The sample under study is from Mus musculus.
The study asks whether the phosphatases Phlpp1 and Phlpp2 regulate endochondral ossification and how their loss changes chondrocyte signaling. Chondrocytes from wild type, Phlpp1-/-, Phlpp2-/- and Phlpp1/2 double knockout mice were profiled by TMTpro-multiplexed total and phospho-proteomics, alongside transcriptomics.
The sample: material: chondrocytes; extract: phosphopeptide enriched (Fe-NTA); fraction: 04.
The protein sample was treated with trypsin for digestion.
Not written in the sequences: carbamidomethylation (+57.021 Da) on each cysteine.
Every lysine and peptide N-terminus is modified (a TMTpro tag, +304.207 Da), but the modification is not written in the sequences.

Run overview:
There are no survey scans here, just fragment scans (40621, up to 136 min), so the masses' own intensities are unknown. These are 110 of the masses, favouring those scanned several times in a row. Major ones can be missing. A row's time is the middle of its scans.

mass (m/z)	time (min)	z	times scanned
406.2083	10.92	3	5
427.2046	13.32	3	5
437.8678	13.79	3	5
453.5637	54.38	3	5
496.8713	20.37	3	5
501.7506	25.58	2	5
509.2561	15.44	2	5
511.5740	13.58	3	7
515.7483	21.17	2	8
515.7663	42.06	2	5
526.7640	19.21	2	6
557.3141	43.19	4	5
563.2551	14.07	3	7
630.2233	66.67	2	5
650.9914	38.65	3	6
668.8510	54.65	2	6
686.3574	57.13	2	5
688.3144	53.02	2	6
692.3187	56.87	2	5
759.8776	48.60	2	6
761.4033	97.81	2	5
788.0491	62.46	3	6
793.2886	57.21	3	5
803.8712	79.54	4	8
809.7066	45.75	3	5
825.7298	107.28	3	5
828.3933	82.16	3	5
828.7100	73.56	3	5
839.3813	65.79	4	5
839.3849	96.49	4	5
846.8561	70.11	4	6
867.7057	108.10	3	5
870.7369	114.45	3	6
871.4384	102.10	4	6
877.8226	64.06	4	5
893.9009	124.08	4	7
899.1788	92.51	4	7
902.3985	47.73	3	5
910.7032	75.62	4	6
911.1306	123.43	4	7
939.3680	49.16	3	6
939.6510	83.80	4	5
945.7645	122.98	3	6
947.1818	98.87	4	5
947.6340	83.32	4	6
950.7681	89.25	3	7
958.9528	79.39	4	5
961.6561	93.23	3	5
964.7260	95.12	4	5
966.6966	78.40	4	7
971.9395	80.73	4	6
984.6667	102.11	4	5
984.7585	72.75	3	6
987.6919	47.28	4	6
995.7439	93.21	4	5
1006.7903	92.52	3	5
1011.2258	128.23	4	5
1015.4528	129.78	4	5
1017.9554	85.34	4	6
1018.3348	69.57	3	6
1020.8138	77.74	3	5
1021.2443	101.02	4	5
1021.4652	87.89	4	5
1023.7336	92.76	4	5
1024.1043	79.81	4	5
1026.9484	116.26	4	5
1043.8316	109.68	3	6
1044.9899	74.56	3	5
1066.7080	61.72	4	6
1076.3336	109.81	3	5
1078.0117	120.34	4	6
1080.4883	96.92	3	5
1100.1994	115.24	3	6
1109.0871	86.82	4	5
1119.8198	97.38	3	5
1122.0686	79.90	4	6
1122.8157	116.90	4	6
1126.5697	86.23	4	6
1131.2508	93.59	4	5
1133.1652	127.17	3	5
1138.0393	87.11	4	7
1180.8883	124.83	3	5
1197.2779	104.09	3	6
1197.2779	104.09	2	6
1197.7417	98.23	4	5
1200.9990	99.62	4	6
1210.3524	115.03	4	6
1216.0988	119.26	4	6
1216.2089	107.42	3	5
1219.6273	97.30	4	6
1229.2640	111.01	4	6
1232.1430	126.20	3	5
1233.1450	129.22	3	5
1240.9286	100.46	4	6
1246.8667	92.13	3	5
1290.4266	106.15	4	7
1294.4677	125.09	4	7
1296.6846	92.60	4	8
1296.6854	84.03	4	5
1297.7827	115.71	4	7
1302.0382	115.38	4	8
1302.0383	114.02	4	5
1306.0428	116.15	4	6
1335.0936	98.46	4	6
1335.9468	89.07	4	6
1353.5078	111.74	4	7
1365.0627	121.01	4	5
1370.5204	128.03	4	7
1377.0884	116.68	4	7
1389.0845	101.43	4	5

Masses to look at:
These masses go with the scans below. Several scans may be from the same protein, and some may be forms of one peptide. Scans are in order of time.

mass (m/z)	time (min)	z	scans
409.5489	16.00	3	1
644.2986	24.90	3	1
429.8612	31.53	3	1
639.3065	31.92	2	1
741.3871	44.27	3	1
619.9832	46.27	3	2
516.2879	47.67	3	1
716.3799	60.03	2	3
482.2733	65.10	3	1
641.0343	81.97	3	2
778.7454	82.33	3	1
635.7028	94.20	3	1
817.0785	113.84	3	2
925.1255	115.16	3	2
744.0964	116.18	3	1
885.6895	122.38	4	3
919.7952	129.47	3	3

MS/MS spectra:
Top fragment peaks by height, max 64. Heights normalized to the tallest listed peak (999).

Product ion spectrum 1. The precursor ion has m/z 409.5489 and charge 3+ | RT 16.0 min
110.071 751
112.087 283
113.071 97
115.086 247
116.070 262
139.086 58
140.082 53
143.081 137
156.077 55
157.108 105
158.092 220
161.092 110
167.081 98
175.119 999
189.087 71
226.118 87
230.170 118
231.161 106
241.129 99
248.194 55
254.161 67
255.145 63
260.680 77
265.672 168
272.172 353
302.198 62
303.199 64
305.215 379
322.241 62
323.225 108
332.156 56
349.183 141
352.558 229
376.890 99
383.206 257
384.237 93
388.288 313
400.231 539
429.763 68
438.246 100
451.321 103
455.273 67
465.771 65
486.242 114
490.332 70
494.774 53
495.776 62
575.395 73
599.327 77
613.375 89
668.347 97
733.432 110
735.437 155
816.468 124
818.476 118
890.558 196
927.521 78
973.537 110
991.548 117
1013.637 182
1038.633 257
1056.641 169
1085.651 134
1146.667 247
Matches:
* RS[+79.9663]LHSSR | 0.99
Protein: Polymerase (RNA) I polypeptide D (Polr1d, Q9D1M1)
Peaks accounted for:
mz,ion
110.071,immonium H
112.087,immonium R-NH3
157.108,y1-H2O
158.092,y1-NH3
175.119,y1
231.161,b1^2
265.672,b2-H3PO4^2
305.215,intact tag
332.156,y3-NH3
349.183,y3
376.890,parent-H3PO4^3
486.242,y4
599.327,y5
668.347,y6-H3PO4

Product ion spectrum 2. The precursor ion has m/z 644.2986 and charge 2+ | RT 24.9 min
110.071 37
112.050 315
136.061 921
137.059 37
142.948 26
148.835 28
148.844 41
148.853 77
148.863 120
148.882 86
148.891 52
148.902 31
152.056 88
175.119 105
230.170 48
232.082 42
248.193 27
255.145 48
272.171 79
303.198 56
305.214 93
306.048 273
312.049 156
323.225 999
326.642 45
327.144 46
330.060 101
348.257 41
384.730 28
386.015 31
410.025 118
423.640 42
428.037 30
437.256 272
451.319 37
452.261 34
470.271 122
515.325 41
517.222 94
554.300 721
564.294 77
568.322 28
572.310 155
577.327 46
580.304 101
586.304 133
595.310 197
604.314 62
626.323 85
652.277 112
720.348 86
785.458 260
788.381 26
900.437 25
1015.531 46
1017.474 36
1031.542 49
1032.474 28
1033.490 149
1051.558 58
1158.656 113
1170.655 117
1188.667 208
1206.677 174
Matches:
* GSDSS[+79.9663]PTPR | 0.65
* GSDS[+79.9663]SPTPR | 0.10
Same sequence; the site is what is uncertain.
Protein: Syntaphilin (Snph, Q80U23), if the peptide is right
Peaks accounted for, assuming the first:
mz,ion
175.119,y1
255.145,y2-NH3
272.171,y2
305.214,intact tag
452.261,y4-H2O
470.271,y4
564.294,b3
595.310,parent-H3PO4^2
626.323,y6-H3PO4
720.348,b5-H3PO4

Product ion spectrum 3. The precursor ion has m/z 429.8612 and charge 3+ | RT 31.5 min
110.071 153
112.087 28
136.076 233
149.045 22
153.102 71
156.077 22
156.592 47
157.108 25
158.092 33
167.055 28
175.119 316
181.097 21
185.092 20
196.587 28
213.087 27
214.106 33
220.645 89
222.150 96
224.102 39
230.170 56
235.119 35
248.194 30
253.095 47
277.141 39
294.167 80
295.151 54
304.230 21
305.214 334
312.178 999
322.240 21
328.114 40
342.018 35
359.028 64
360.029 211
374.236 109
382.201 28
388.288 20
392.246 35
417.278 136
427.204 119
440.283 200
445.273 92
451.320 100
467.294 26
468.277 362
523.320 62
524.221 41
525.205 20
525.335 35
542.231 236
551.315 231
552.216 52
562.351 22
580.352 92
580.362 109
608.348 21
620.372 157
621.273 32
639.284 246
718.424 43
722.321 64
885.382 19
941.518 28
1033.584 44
Matches:
* YT[+79.9663]PDDHR | 0.99
Protein: BCLAF1 and THRAP3 family member 3 (Bclaf3, A2AG58)
Peaks accounted for:
mz,ion
110.071,immonium H
112.087,immonium R-NH3
136.076,immonium Y
156.592,y2^2
157.108,y1-H2O
158.092,y1-NH3
175.119,y1
185.092,int(PD-CO)
213.087,int(PD)
214.106,y3^2
253.095,int(DH)
294.167,y2-H2O
295.151,y2-NH3
305.214,intact tag
312.178,y2
328.114,int(PDD)
427.204,y3
440.283,a1
468.277,b1
524.221,y4-H2O
525.205,y4-NH3
542.231,y4
551.315,b2-H3PO4
621.273,y5-H2O
639.284,y5
722.321,y6-H3PO4

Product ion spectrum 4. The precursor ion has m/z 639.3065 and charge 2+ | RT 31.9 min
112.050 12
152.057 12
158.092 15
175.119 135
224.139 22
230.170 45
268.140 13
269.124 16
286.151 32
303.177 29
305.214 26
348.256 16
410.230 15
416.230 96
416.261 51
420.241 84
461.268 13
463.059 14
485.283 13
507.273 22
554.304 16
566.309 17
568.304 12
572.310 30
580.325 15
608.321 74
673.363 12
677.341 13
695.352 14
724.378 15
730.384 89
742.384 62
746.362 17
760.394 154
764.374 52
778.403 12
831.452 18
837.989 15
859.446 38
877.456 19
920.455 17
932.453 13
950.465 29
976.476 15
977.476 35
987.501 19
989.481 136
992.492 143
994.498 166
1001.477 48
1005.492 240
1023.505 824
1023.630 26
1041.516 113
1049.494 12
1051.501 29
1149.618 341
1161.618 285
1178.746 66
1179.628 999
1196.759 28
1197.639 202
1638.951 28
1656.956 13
Matches:
* DSTSS[+79.9663]LQR | 0.90
Protein: Inactive rhomboid protein 1 (Rhbdf1, Q6PIX5)
Peaks accounted for:
mz,ion
158.092,y1-NH3
175.119,y1
286.151,y2-NH3
303.177,y2
305.214,intact tag
416.261,y3
420.241,b1
485.283,y4-H3PO4
507.273,b2
572.310,y5-H3PO4
580.325,a3
608.321,b3
673.363,y6-H3PO4
677.341,b4-H2O
695.352,b4
760.394,y7-H3PO4
764.374,b5-H3PO4
877.456,b6-H3PO4

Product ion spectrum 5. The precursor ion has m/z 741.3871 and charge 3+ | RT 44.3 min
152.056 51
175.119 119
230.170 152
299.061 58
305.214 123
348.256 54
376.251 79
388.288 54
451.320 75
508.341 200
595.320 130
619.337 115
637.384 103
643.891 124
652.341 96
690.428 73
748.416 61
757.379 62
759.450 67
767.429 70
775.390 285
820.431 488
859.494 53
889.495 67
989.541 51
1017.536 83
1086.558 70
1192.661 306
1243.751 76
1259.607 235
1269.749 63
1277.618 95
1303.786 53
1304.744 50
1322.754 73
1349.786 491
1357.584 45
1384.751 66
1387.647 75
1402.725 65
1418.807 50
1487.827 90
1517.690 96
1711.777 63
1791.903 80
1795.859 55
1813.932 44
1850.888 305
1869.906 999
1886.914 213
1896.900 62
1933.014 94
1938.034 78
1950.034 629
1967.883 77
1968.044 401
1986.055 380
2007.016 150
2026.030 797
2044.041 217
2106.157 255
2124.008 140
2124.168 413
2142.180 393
Matches:
* ANESS[+79.9663]PKPAGPPPER | 0.80
* ANES[+79.9663]SPKPAGPPPER | 0.15
Same sequence; the site is what is uncertain.
Protein: Allograft inflammatory factor 1-like (Aif1l, Q9EQX4)
Peaks accounted for, assuming the first:
mz,ion
175.119,y1
305.214,intact tag
348.256,a1
376.251,b1
595.320,y5
619.337,b3
652.341,y6
775.390,b5-H3PO4
820.431,y8
1304.744,b7-H3PO4
1349.786,y10
1402.725,b7
1418.807,y11-H3PO4

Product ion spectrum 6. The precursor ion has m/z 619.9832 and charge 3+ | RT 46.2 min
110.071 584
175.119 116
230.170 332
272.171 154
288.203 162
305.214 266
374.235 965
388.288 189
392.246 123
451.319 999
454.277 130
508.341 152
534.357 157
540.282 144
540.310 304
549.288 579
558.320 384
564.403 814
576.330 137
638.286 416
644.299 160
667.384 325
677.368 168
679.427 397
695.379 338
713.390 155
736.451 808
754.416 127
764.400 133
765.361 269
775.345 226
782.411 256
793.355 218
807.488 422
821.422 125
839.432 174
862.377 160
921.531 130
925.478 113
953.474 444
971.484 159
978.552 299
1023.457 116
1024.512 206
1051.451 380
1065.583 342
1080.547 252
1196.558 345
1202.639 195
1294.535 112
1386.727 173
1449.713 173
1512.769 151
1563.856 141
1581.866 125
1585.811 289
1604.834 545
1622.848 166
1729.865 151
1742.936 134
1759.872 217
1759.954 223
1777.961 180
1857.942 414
Matches:
* S[+79.9663]PSHSGNAGDLK | 0.95
Protein: Protein bicaudal C homolog 1 (Bicc1, Q99MQ1)
Peaks accounted for:
mz,ion
110.071,immonium H
305.214,intact tag
451.319,y1
558.320,b3-H3PO4
564.403,y2
638.286,b3-H2O
679.427,y3
695.379,b4-H3PO4
736.451,y4
765.361,a4
775.345,b4-H2O
782.411,b5-H3PO4
793.355,b4
807.488,y5
839.432,b6-H3PO4
862.377,b5-H2O
921.531,y6
953.474,b7-H3PO4
978.552,y7
1023.457,a7
1024.512,b8-H3PO4
1051.451,b7
1065.583,y8
1196.558,b10-H3PO4
1202.639,y9
1294.535,b10
1386.727,y11
1857.942,parent

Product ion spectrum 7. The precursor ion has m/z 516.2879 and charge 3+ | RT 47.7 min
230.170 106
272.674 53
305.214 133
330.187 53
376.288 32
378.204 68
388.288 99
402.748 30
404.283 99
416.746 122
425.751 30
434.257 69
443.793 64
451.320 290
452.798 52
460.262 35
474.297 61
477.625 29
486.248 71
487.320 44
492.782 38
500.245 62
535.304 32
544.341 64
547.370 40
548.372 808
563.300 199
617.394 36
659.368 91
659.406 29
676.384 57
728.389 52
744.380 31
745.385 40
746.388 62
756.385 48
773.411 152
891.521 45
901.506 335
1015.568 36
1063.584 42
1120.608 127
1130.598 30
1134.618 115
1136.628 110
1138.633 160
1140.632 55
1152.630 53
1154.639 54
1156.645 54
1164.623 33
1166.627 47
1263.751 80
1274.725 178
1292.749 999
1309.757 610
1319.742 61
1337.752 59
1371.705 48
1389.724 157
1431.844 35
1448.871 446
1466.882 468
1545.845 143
Matches:
* EELRS[+79.9663]PK | 0.99
Protein: Serpin H1 (Serpinh1, P19324)
Peaks accounted for:
mz,ion
305.214,intact tag
416.746,b4^2
434.257,b1
443.793,y5-H3PO4^2
451.320,y1
492.782,y5^2
500.245,b5^2
535.304,a2
548.372,y2
563.300,b2
617.394,y3-H3PO4
676.384,b3
901.506,b5-H3PO4

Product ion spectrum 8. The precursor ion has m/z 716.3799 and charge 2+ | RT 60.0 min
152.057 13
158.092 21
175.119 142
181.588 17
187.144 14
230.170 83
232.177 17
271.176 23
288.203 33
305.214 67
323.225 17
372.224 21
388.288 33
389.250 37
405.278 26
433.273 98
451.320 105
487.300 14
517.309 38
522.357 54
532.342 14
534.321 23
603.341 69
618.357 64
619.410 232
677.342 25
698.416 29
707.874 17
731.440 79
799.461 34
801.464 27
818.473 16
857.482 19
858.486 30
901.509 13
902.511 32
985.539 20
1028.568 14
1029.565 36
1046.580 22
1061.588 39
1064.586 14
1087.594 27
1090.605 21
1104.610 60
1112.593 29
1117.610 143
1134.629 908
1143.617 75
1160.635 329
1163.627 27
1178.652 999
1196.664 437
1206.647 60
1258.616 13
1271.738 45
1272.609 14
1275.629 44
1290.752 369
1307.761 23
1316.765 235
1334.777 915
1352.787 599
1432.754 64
Matches:
* QTS[+79.9663]ITQTIR | 0.75
* QT[+79.9663]SITQTIR | 0.15
Same sequence; the site is what is uncertain.
Protein: Inactive rhomboid protein 1 (Rhbdf1, Q6PIX5)
Peaks accounted for, assuming the first:
mz,ion
158.092,y1-NH3
175.119,y1
271.176,y2-NH3
288.203,y2
305.214,intact tag
372.224,y3-NH3
389.250,y3
405.278,a1
433.273,b1
517.309,y4
534.321,b2
603.341,b3-H3PO4
618.357,y5
731.440,y6
901.509,y8-H3PO4
1046.580,b7-H3PO4

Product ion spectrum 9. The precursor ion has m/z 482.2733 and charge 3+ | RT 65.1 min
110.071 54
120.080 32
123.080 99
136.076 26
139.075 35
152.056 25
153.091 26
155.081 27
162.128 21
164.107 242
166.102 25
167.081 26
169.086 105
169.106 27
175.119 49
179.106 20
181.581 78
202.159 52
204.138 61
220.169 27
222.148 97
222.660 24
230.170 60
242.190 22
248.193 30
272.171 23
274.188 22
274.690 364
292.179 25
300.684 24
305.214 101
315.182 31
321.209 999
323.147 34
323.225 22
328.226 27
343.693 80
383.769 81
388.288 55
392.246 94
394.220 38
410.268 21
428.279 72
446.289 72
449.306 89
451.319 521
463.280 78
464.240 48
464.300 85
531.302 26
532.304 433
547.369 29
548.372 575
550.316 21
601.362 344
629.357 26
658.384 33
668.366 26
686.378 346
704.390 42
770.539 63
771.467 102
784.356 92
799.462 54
Matches:
* SAS[+79.9663]PGLPK | 0.99
Protein: Protein SET (Set, Q9EQU5)
Peaks accounted for:
mz,ion
274.690,y2^2
305.214,intact tag
392.246,b1
451.319,y1
463.280,b2
532.304,b3-H3PO4
548.372,y2
629.357,b4-H3PO4
686.378,b5-H3PO4
784.356,b5
799.462,b6-H3PO4

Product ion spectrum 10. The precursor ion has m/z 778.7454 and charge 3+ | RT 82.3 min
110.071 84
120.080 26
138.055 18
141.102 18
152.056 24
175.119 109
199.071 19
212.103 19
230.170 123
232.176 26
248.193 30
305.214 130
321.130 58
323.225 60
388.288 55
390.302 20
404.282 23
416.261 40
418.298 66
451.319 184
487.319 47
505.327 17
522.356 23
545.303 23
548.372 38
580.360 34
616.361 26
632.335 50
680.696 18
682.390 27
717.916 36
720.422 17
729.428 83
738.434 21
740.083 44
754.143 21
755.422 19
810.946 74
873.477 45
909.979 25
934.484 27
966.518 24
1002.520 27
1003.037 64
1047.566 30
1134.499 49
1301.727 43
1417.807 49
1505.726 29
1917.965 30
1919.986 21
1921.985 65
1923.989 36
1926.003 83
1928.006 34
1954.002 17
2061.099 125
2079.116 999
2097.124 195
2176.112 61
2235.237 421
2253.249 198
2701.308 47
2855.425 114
Matches:
* LS[+79.9663]EGEKEQISEQLR | 0.90
Protein: Microtubule-actin cross-linking factor 1, isoforms 1/2/3/4 (Macf1, Q9QXZ0)
Peaks accounted for:
mz,ion
175.119,y1
305.214,intact tag
390.302,a1
416.261,y3
418.298,b1
487.319,b2-H3PO4
545.303,y4
616.361,b3-H3PO4
632.335,y5
682.390,b7-H3PO4^2
717.916,y9^2
810.946,y11^2
873.477,y7
909.979,y13-H3PO4^2
1002.520,y8
1417.807,y9-NH3

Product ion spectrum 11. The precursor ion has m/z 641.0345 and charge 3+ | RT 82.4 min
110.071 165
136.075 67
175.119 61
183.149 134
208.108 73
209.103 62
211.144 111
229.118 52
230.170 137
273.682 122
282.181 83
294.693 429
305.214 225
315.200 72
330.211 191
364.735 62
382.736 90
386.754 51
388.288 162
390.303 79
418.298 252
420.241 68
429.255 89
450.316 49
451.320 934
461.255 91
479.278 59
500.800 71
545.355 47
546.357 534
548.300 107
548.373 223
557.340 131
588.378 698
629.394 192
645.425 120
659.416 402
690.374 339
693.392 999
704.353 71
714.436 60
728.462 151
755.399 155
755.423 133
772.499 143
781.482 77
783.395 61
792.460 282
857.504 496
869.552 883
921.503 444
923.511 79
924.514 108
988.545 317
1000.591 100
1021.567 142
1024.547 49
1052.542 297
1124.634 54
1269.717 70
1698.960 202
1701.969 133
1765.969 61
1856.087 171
Matches:
* LQM[+15.9949]VEMPLAHK | 0.99
Protein: Serpin H1 (Serpinh1, P19324)
Peaks accounted for:
mz,ion
110.071,immonium H
183.149,int(PL-CO)
209.103,int(AH)
211.144,int(PL)
229.118,int(VE)
282.181,int(PLA)
294.693,y2^2
305.214,intact tag
330.211,y3^2
386.754,y4^2
390.303,a1
418.298,b1
451.320,y1
500.800,y6^2
546.357,b2
588.378,y2
629.394,b3-CH4SO
659.416,y3
693.392,b3
728.462,b4-CH4SO
772.499,y4
792.460,b4
857.504,b5-CH4SO
869.552,y5
921.503,b5
988.545,b6-CH4SO
1000.591,y6
1024.547,a6
1052.542,b6
1269.717,b9-CH4SO

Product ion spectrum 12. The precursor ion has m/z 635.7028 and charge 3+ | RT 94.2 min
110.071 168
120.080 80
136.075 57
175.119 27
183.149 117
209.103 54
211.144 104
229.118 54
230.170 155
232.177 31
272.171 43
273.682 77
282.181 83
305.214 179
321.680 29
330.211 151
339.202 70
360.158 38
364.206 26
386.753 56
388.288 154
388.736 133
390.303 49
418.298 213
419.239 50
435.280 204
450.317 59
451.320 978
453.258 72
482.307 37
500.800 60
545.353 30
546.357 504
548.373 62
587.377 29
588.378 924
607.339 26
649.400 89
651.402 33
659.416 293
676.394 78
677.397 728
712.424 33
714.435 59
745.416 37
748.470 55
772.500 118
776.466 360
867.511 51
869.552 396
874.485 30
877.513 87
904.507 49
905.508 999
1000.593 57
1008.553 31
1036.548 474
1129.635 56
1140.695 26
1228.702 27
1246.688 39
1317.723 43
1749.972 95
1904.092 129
Against scan 11, the neutral mass is about 16.00 Da lighter. Recurring here: scan 11's y2, y3, y3^2, y4, y4^2, y5, y6 and y6^2. Moved by the same mass: that scan's b3 to 677.397, b4 to 776.466, b5 to 905.508, b6 to 1036.548.
Matches:
* LQMVEMPLAHK | 0.99
Protein: Serpin H1 (Serpinh1, P19324)
Peaks accounted for:
mz,ion
110.071,immonium H
183.149,int(PL-CO)
209.103,int(AH)
211.144,int(PL)
229.118,int(VE)
282.181,int(PLA)
305.214,intact tag
330.211,y3^2
360.158,int(MVE)
386.753,y4^2
390.303,a1
418.298,b1
419.239,int(PLAH)
435.280,y5^2
451.320,y1
500.800,y6^2
546.357,b2
588.378,y2
649.400,a3
659.416,y3
677.397,b3
748.470,a4
772.500,y4
776.466,b4
869.552,y5
877.513,a5
905.508,b5
1000.593,y6
1008.553,a6
1036.548,b6
1129.635,y7
1228.702,y8
1246.688,b8
1317.723,b9

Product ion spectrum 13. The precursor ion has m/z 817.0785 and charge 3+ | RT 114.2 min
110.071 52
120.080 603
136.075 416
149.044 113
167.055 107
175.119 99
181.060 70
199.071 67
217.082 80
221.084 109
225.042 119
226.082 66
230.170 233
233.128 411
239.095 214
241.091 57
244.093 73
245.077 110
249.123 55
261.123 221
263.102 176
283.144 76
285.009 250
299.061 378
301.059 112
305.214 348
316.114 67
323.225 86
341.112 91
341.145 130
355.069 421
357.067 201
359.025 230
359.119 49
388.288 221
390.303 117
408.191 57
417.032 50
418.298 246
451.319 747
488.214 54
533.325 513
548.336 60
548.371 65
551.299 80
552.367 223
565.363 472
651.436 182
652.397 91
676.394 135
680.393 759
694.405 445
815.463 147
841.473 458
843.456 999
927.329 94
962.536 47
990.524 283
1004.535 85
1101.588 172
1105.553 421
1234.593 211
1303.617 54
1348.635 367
Matches:
* IDFYFDENPYFENK | 0.99
Protein: Protein SET (Set, Q9EQU5)
Peaks accounted for:
mz,ion
120.080,immonium F
136.075,immonium Y
217.082,int(DE-CO)
226.082,int(EN-H2O)
233.128,int(PY-CO)
244.093,int(EN)
245.077,int(DE)
261.123,int(PY)
263.102,int(DF)
305.214,intact tag
341.145,int(ENP)
359.119,int(DEN)
390.303,a1
408.191,int(PYF)
418.298,b1
451.319,y1
533.325,b2
548.336,y2-NH3
551.299,y6^2
565.363,y2
652.397,a3
676.394,y3-H2O
680.393,b3
694.405,y3
815.463,a4
841.473,y4
843.456,b4
962.536,a5
990.524,b5
1004.535,y5
1101.588,y6
1105.553,b6
1234.593,b7
1348.635,b8

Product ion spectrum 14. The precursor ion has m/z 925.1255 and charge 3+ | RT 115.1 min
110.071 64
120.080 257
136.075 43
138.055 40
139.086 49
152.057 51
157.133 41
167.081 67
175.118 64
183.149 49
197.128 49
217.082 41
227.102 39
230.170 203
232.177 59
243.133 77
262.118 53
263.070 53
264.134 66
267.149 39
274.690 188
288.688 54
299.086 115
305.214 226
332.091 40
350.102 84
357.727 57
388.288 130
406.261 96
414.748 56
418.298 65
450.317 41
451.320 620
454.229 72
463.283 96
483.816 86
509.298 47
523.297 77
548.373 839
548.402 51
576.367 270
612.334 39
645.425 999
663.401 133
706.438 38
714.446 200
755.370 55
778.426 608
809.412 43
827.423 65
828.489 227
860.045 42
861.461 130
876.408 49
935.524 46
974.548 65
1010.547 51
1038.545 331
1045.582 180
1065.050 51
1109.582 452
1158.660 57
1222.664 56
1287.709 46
Matches:
* TGLSDM[+15.9949]LALESDFFNS[+79.9663]PPK | 0.99
Protein: RNA polymerase I-specific transcription initiation factor RRN3 (Rrn3, B2RS91)
Peaks accounted for:
mz,ion
120.080,immonium F
217.082,int(ES)
243.133,int(LE)
262.118,int(FN)
263.070,int(DM[+15.9949])
274.690,y2^2
305.214,intact tag
332.091,int(SDM[+15.9949]-H2O)
350.102,int(SDM[+15.9949])
357.727,y4-H3PO4^2
406.261,b1
414.748,y5-H3PO4^2
451.320,y1
463.283,b2
548.373,y2
576.367,b3
645.425,y3
663.401,b4
714.446,y4-H3PO4
778.426,b5
828.489,y5-H3PO4
861.461,b6-CH4SO
974.548,b7-CH4SO
1010.547,a7
1038.545,b7
1045.582,b8-CH4SO
1109.582,b8
1222.664,b9
1287.709,b10-CH4SO

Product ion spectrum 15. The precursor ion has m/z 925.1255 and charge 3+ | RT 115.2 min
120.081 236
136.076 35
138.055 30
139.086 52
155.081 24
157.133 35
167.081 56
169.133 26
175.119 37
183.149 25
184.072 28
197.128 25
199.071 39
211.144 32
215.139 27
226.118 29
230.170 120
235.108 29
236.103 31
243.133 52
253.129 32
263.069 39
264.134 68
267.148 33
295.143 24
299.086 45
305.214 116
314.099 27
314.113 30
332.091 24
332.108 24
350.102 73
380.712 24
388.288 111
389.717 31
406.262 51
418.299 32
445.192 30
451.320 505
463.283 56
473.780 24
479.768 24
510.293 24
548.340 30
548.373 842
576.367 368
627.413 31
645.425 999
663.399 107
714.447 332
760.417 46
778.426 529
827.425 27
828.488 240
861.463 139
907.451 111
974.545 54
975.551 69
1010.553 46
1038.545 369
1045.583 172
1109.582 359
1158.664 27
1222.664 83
The same precursor as scan 14 and at about the same time. The peaks in common include that scan's b4, b5, b7, b8, b9, y1, y2 and y3.
Matches:
* TGLSDM[+15.9949]LALESDFFNS[+79.9663]PPK | 0.99
Protein: RNA polymerase I-specific transcription initiation factor RRN3 (Rrn3, B2RS91)
Peaks accounted for:
mz,ion
120.081,immonium F
215.139,int(LE-CO)
243.133,int(LE)
263.069,int(DM[+15.9949])
267.148,int(FF-CO)
295.143,int(FF)
305.214,intact tag
314.099,int(ESD-H2O)
332.091,int(SDM[+15.9949]-H2O)
332.108,int(ESD)
350.102,int(SDM[+15.9949])
406.262,b1
445.192,int(LESD)
451.320,y1
463.283,b2
548.373,y2
576.367,b3
627.413,y3-H2O
645.425,y3
663.399,b4
714.447,y4-H3PO4
760.417,b5-H2O
778.426,b5
828.488,y5-H3PO4
861.463,b6-CH4SO
907.451,b6-H2O
974.545,b7-CH4SO
975.551,y6-H3PO4
1010.553,a7
1038.545,b7
1045.583,b8-CH4SO
1109.582,b8
1158.664,b9-CH4SO
1222.664,b9

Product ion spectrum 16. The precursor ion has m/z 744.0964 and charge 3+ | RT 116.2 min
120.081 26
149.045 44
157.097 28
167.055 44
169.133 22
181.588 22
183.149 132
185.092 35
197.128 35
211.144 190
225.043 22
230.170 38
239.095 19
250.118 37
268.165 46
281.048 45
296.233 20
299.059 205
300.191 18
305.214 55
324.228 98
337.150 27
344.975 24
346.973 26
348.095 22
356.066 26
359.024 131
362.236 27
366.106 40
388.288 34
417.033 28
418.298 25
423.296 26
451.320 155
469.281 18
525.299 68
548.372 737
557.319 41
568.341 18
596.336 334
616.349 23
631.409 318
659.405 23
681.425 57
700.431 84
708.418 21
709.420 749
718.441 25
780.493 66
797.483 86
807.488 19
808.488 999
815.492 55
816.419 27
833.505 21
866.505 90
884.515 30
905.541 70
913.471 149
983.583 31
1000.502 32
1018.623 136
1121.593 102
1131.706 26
Matches:
* GYALVPIIVSPST[+79.9663]PK | 0.95
* GYALVPIIVSPS[+79.9663]TPK | 0.05
Same sequence; the site is what is uncertain.
Protein: TATA element modulatory factor (Tmf1, B9EKI3)
Peaks accounted for, assuming the first:
mz,ion
157.097,int(SP-CO)
169.133,int(VP-CO)
183.149,int(PI-CO)
185.092,int(SP)
197.128,int(VP)
211.144,int(PI)
300.191,int(IVS)
305.214,intact tag
324.228,int(PII)
348.095,int(PST[+79.9663]-H2O)
362.236,b1
366.106,int(PST[+79.9663])
423.296,int(LVPI)
451.320,y1
525.299,b2
548.372,y2
568.341,a3
596.336,b3
631.409,y3-H3PO4
681.425,a4
709.420,b4
718.441,y4-H3PO4
780.493,a5
808.488,b5
815.492,y5-H3PO4
816.419,y4
905.541,b6
913.471,y5
1000.502,y6
1018.623,b7
1131.706,b8

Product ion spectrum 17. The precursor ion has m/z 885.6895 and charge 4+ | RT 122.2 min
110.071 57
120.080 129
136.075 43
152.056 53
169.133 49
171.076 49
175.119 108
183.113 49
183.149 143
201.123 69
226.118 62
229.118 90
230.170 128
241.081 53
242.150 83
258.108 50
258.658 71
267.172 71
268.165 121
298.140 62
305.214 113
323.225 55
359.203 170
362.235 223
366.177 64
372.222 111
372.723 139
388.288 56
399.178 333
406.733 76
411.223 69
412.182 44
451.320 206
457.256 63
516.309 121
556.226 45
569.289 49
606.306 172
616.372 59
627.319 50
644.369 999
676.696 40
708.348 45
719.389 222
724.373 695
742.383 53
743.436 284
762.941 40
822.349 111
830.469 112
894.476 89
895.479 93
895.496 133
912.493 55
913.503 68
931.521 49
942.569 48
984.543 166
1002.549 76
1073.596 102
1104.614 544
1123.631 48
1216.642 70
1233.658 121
Matches:
* GPGQVSTAAS[+79.9663]ALSLDLQEVEPLGLPQAS[+79.9663]PSR | 0.65
* GPGQVSTAASALS[+79.9663]LDLQEVEPLGLPQAS[+79.9663]PSR | 0.30
Same sequence; the site is what is uncertain.
Protein: Enhancer of mRNA-decapping protein 4 (Edc4, Q3UJB9)
Peaks accounted for, assuming the first:
mz,ion
175.119,y1
183.113,int(LS-H2O)
201.123,int(LS)
226.118,int(PQ)
229.118,int(LD)
242.150,int(LQ)
258.108,int(QE)
268.165,int(PLG)
305.214,intact tag
359.203,y3
362.235,b1
516.309,b3
616.372,a4
627.319,y6-H3PO4
644.369,b4
724.373,y7-H3PO4
743.436,b5
822.349,y7
830.469,b6
894.476,y9-H3PO4
895.479,y9-H3PO4 M+1
913.503,b7-H2O
931.521,b7
984.543,b8-H2O
1002.549,b8
1073.596,b9
1104.614,y11-H3PO4
1233.658,y12-H3PO4

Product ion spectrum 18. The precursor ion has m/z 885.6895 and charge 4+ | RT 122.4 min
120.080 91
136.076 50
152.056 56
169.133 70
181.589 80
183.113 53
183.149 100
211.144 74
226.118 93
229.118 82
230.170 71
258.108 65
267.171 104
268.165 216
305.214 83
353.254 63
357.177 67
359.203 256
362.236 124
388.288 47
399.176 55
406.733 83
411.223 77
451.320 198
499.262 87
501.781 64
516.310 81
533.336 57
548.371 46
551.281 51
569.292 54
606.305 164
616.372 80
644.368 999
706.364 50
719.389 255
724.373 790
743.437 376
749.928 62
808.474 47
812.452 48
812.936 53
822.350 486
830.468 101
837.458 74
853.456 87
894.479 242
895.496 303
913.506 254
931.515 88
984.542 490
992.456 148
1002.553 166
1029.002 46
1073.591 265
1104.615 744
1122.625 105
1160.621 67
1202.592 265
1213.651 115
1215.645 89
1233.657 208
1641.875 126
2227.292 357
Matches:
* GPGQVSTAASALS[+79.9663]LDLQEVEPLGLPQAS[+79.9663]PSR | 0.90
* GPGQVSTAAS[+79.9663]ALSLDLQEVEPLGLPQAS[+79.9663]PSR | 0.10
Same sequence; the site is what is uncertain.
Protein: Enhancer of mRNA-decapping protein 4 (Edc4, Q3UJB9)
Peaks accounted for, assuming the first:
mz,ion
183.149,int(PL-CO)
211.144,int(PL)
226.118,int(PQ)
229.118,int(LD)
258.108,int(QE)
268.165,int(PLG)
305.214,intact tag
357.177,int(DLQ)
359.203,y3
362.236,b1
499.262,y5-H3PO4
516.310,b3
616.372,a4
644.368,b4
724.373,y7-H3PO4
743.437,b5
812.452,b6-H2O
822.350,y7
830.468,b6
837.458,y8-H3PO4
894.479,y9-H3PO4
913.506,b7-H2O
931.515,b7
984.542,b8-H2O
992.456,y9
1002.553,b8
1073.591,b9
1104.615,y11-H3PO4
1160.621,b10
1202.592,y11
1213.651,b11-H2O
1233.657,y12-H3PO4
1641.875,b15-H3PO4

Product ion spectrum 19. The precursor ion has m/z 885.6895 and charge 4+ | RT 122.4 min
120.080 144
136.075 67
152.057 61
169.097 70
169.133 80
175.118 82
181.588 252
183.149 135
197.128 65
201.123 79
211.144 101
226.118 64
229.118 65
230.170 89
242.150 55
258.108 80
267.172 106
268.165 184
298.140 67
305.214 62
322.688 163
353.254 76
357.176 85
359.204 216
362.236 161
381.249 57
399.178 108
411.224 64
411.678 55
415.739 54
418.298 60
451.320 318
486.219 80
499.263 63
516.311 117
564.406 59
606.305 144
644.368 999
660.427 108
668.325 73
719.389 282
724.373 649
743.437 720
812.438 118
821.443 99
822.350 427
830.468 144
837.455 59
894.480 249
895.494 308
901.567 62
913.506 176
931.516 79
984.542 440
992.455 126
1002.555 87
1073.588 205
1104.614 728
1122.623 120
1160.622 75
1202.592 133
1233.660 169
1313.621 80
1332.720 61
The same precursor as scan 18 and at about the same time. Shared peaks include scan 18's b7, b8, b9, b10, y3, y7, y9 and y11.
Matches:
* GPGQVSTAASALS[+79.9663]LDLQEVEPLGLPQAS[+79.9663]PSR | 0.90
* GPGQVSTAAS[+79.9663]ALSLDLQEVEPLGLPQAS[+79.9663]PSR | 0.10
Same sequence; the site is what is uncertain.
Protein: Enhancer of mRNA-decapping protein 4 (Edc4, Q3UJB9)
Peaks accounted for, assuming the first:
mz,ion
175.118,y1
183.149,int(PL-CO)
201.123,int(LD-CO)
211.144,int(PL)
226.118,int(PQ)
229.118,int(LD)
242.150,int(LQ)
258.108,int(QE)
268.165,int(PLG)
305.214,intact tag
357.176,int(DLQ)
359.204,y3
362.236,b1
381.249,int(PLGL)
411.678,y7^2
486.219,int(DLQE)
499.263,y5-H3PO4
516.311,b3
644.368,b4
724.373,y7-H3PO4
743.437,b5
822.350,y7
830.468,b6
837.455,y8-H3PO4
894.480,y9-H3PO4
913.506,b7-H2O
931.516,b7
984.542,b8-H2O
992.455,y9
1002.555,b8
1073.588,b9
1104.614,y11-H3PO4
1160.622,b10
1202.592,y11
1233.660,y12-H3PO4
1313.621,y12-H2O
1332.720,y13-H3PO4

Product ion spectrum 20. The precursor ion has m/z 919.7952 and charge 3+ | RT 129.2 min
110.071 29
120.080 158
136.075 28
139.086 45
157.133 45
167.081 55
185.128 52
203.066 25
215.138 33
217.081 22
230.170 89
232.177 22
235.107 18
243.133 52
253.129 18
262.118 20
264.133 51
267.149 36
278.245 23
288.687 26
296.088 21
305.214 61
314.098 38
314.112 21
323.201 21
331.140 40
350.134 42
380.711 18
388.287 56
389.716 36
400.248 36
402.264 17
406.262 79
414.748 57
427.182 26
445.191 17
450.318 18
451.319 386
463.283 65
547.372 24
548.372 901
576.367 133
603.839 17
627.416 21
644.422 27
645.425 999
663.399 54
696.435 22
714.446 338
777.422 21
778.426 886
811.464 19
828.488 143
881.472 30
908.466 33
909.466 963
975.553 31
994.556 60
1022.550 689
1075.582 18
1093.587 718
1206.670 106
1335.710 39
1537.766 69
Compared with scan 14, the neutral mass is about 15.99 Da lighter. Shared peaks include scan 14's b1, b2, b3, b4, b5, y1, y2 and y3. Shifted by that mass: that scan's b7 to 1022.550, b8 to 1093.587, b9 to 1206.670.
Matches:
* TGLSDMLALESDFFNS[+79.9663]PPK | 0.99
Protein: RNA polymerase I-specific transcription initiation factor RRN3 (Rrn3, B2RS91)
Peaks accounted for:
mz,ion
120.080,immonium F
157.133,int(LA-CO)
185.128,int(LA)
203.066,int(SD)
215.138,int(LE-CO)
217.081,int(ES)
243.133,int(LE)
262.118,int(FN)
305.214,intact tag
350.134,int(SDF)
406.262,b1
414.748,y5-H3PO4^2
445.191,int(LESD)
451.319,y1
463.283,b2
548.372,y2
576.367,b3
627.416,y3-H2O
645.425,y3
663.399,b4
714.446,y4-H3PO4
778.426,b5
828.488,y5-H3PO4
881.472,a6
909.466,b6
975.553,y6-H3PO4
994.556,a7
1022.550,b7
1075.582,b8-H2O
1093.587,b8
1206.670,b9
1335.710,b10
1537.766,b12

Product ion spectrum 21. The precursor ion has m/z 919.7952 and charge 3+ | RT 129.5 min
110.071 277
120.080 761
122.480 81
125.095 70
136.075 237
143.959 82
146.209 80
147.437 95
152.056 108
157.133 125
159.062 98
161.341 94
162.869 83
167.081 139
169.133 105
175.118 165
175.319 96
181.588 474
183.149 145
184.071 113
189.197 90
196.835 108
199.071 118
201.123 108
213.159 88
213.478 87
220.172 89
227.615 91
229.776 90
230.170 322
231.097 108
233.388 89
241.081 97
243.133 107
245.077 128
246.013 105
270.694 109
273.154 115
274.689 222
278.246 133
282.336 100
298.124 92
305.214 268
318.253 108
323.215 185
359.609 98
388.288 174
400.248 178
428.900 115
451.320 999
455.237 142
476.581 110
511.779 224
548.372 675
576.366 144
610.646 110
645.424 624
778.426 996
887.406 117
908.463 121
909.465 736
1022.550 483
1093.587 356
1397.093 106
The same precursor as scan 20 and at about the same time. The peaks in common include scan 20's b3, b5, b6, b7, b8, y1, y2 and y3.
Matches:
* TGLSDMLALESDFFNS[+79.9663]PPK | 0.85
Protein: RNA polymerase I-specific transcription initiation factor RRN3 (Rrn3, B2RS91)
Peaks accounted for:
mz,ion
120.080,immonium F
201.123,int(LS)
243.133,int(LE)
274.689,y2^2
305.214,intact tag
323.215,y3^2
451.320,y1
548.372,y2
576.366,b3
645.424,y3
778.426,b5
908.463,y5-H2O
909.465,b6
1022.550,b7
1093.587,b8

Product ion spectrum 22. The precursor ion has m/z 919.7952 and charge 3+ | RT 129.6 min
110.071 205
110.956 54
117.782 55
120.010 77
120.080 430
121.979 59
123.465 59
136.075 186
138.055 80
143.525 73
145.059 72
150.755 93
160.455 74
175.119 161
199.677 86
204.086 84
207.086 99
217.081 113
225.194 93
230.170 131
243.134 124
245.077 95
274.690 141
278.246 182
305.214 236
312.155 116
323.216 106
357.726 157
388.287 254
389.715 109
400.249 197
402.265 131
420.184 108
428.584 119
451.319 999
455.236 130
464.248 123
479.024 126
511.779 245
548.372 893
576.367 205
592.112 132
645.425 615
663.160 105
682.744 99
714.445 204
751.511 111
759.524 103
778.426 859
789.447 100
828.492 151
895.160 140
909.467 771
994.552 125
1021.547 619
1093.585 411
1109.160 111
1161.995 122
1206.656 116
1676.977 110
Same precursor as scan 20 and at about the same time. Shared peaks include scan 20's b3, b5, b6, b8, y1, y2 and y3.
Matches:
* TGLSDMLALESDFFNS[+79.9663]PPK | 0.99
Protein: RNA polymerase I-specific transcription initiation factor RRN3 (Rrn3, B2RS91)
Peaks accounted for:
mz,ion
120.080,immonium F
217.081,int(ES)
243.134,int(LE)
274.690,y2^2
305.214,intact tag
323.216,y3^2
357.726,y4-H3PO4^2
451.319,y1
548.372,y2
576.367,b3
645.425,y3
714.445,y4-H3PO4
778.426,b5
828.492,y5-H3PO4
909.467,b6
1093.585,b8

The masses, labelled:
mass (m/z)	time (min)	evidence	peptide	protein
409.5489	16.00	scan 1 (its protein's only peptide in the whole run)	RS[+79.9663]LHSSR	Polr1d (rests on one peptide)
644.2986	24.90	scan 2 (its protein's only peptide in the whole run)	GSDSS[+79.9663]PTPR (uncertain)	Snph, if the peptide is right (rests on one peptide)
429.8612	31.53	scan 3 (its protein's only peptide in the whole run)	YT[+79.9663]PDDHR	Bclaf3 (rests on one peptide)
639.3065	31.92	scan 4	DSTSS[+79.9663]LQR	Rhbdf1
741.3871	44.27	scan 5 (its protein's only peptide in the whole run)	ANESS[+79.9663]PKPAGPPPER (site uncertain)	Aif1l (rests on one peptide)
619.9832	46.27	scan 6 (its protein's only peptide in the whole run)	S[+79.9663]PSHSGNAGDLK	Bicc1 (rests on one peptide)
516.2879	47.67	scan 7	EELRS[+79.9663]PK	Serpinh1
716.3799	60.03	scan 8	QTS[+79.9663]ITQTIR (site uncertain)	Rhbdf1
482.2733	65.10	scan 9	SAS[+79.9663]PGLPK	Set
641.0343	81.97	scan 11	LQM[+15.9949]VEMPLAHK	Serpinh1
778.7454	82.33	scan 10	LS[+79.9663]EGEKEQISEQLR	Macf1
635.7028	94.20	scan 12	LQMVEMPLAHK	Serpinh1
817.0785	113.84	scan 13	IDFYFDENPYFENK	Set
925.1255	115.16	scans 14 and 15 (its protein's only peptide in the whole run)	TGLSDM[+15.9949]LALESDFFNS[+79.9663]PPK	Rrn3 (rests on one peptide)
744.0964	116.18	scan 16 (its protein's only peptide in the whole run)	GYALVPIIVSPST[+79.9663]PK (site uncertain)	Tmf1 (rests on one peptide)
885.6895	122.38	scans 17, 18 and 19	GPGQVSTAASALS[+79.9663]LDLQEVEPLGLPQAS[+79.9663]PSR (site uncertain)	Edc4
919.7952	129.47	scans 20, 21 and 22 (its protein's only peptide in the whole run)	TGLSDMLALESDFFNS[+79.9663]PPK	Rrn3 (rests on one peptide)

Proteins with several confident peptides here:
- Scans 4 and 8: 2 peptides of Inactive rhomboid protein 1 (Rhbdf1, Q6PIX5). These scans cover residues 7-14 and 74-82 of its 856 residues.
- Scans 7, 11 and 12: 2 peptides of Serpin H1 (Serpinh1, P19324). These scans cover residues 252-262 and 373-379 of its 417 residues.
- Scans 9 and 13: 2 peptides of Protein SET (Set, Q9EQU5). These scans cover residues 28-35 and 136-149 of its 289 residues.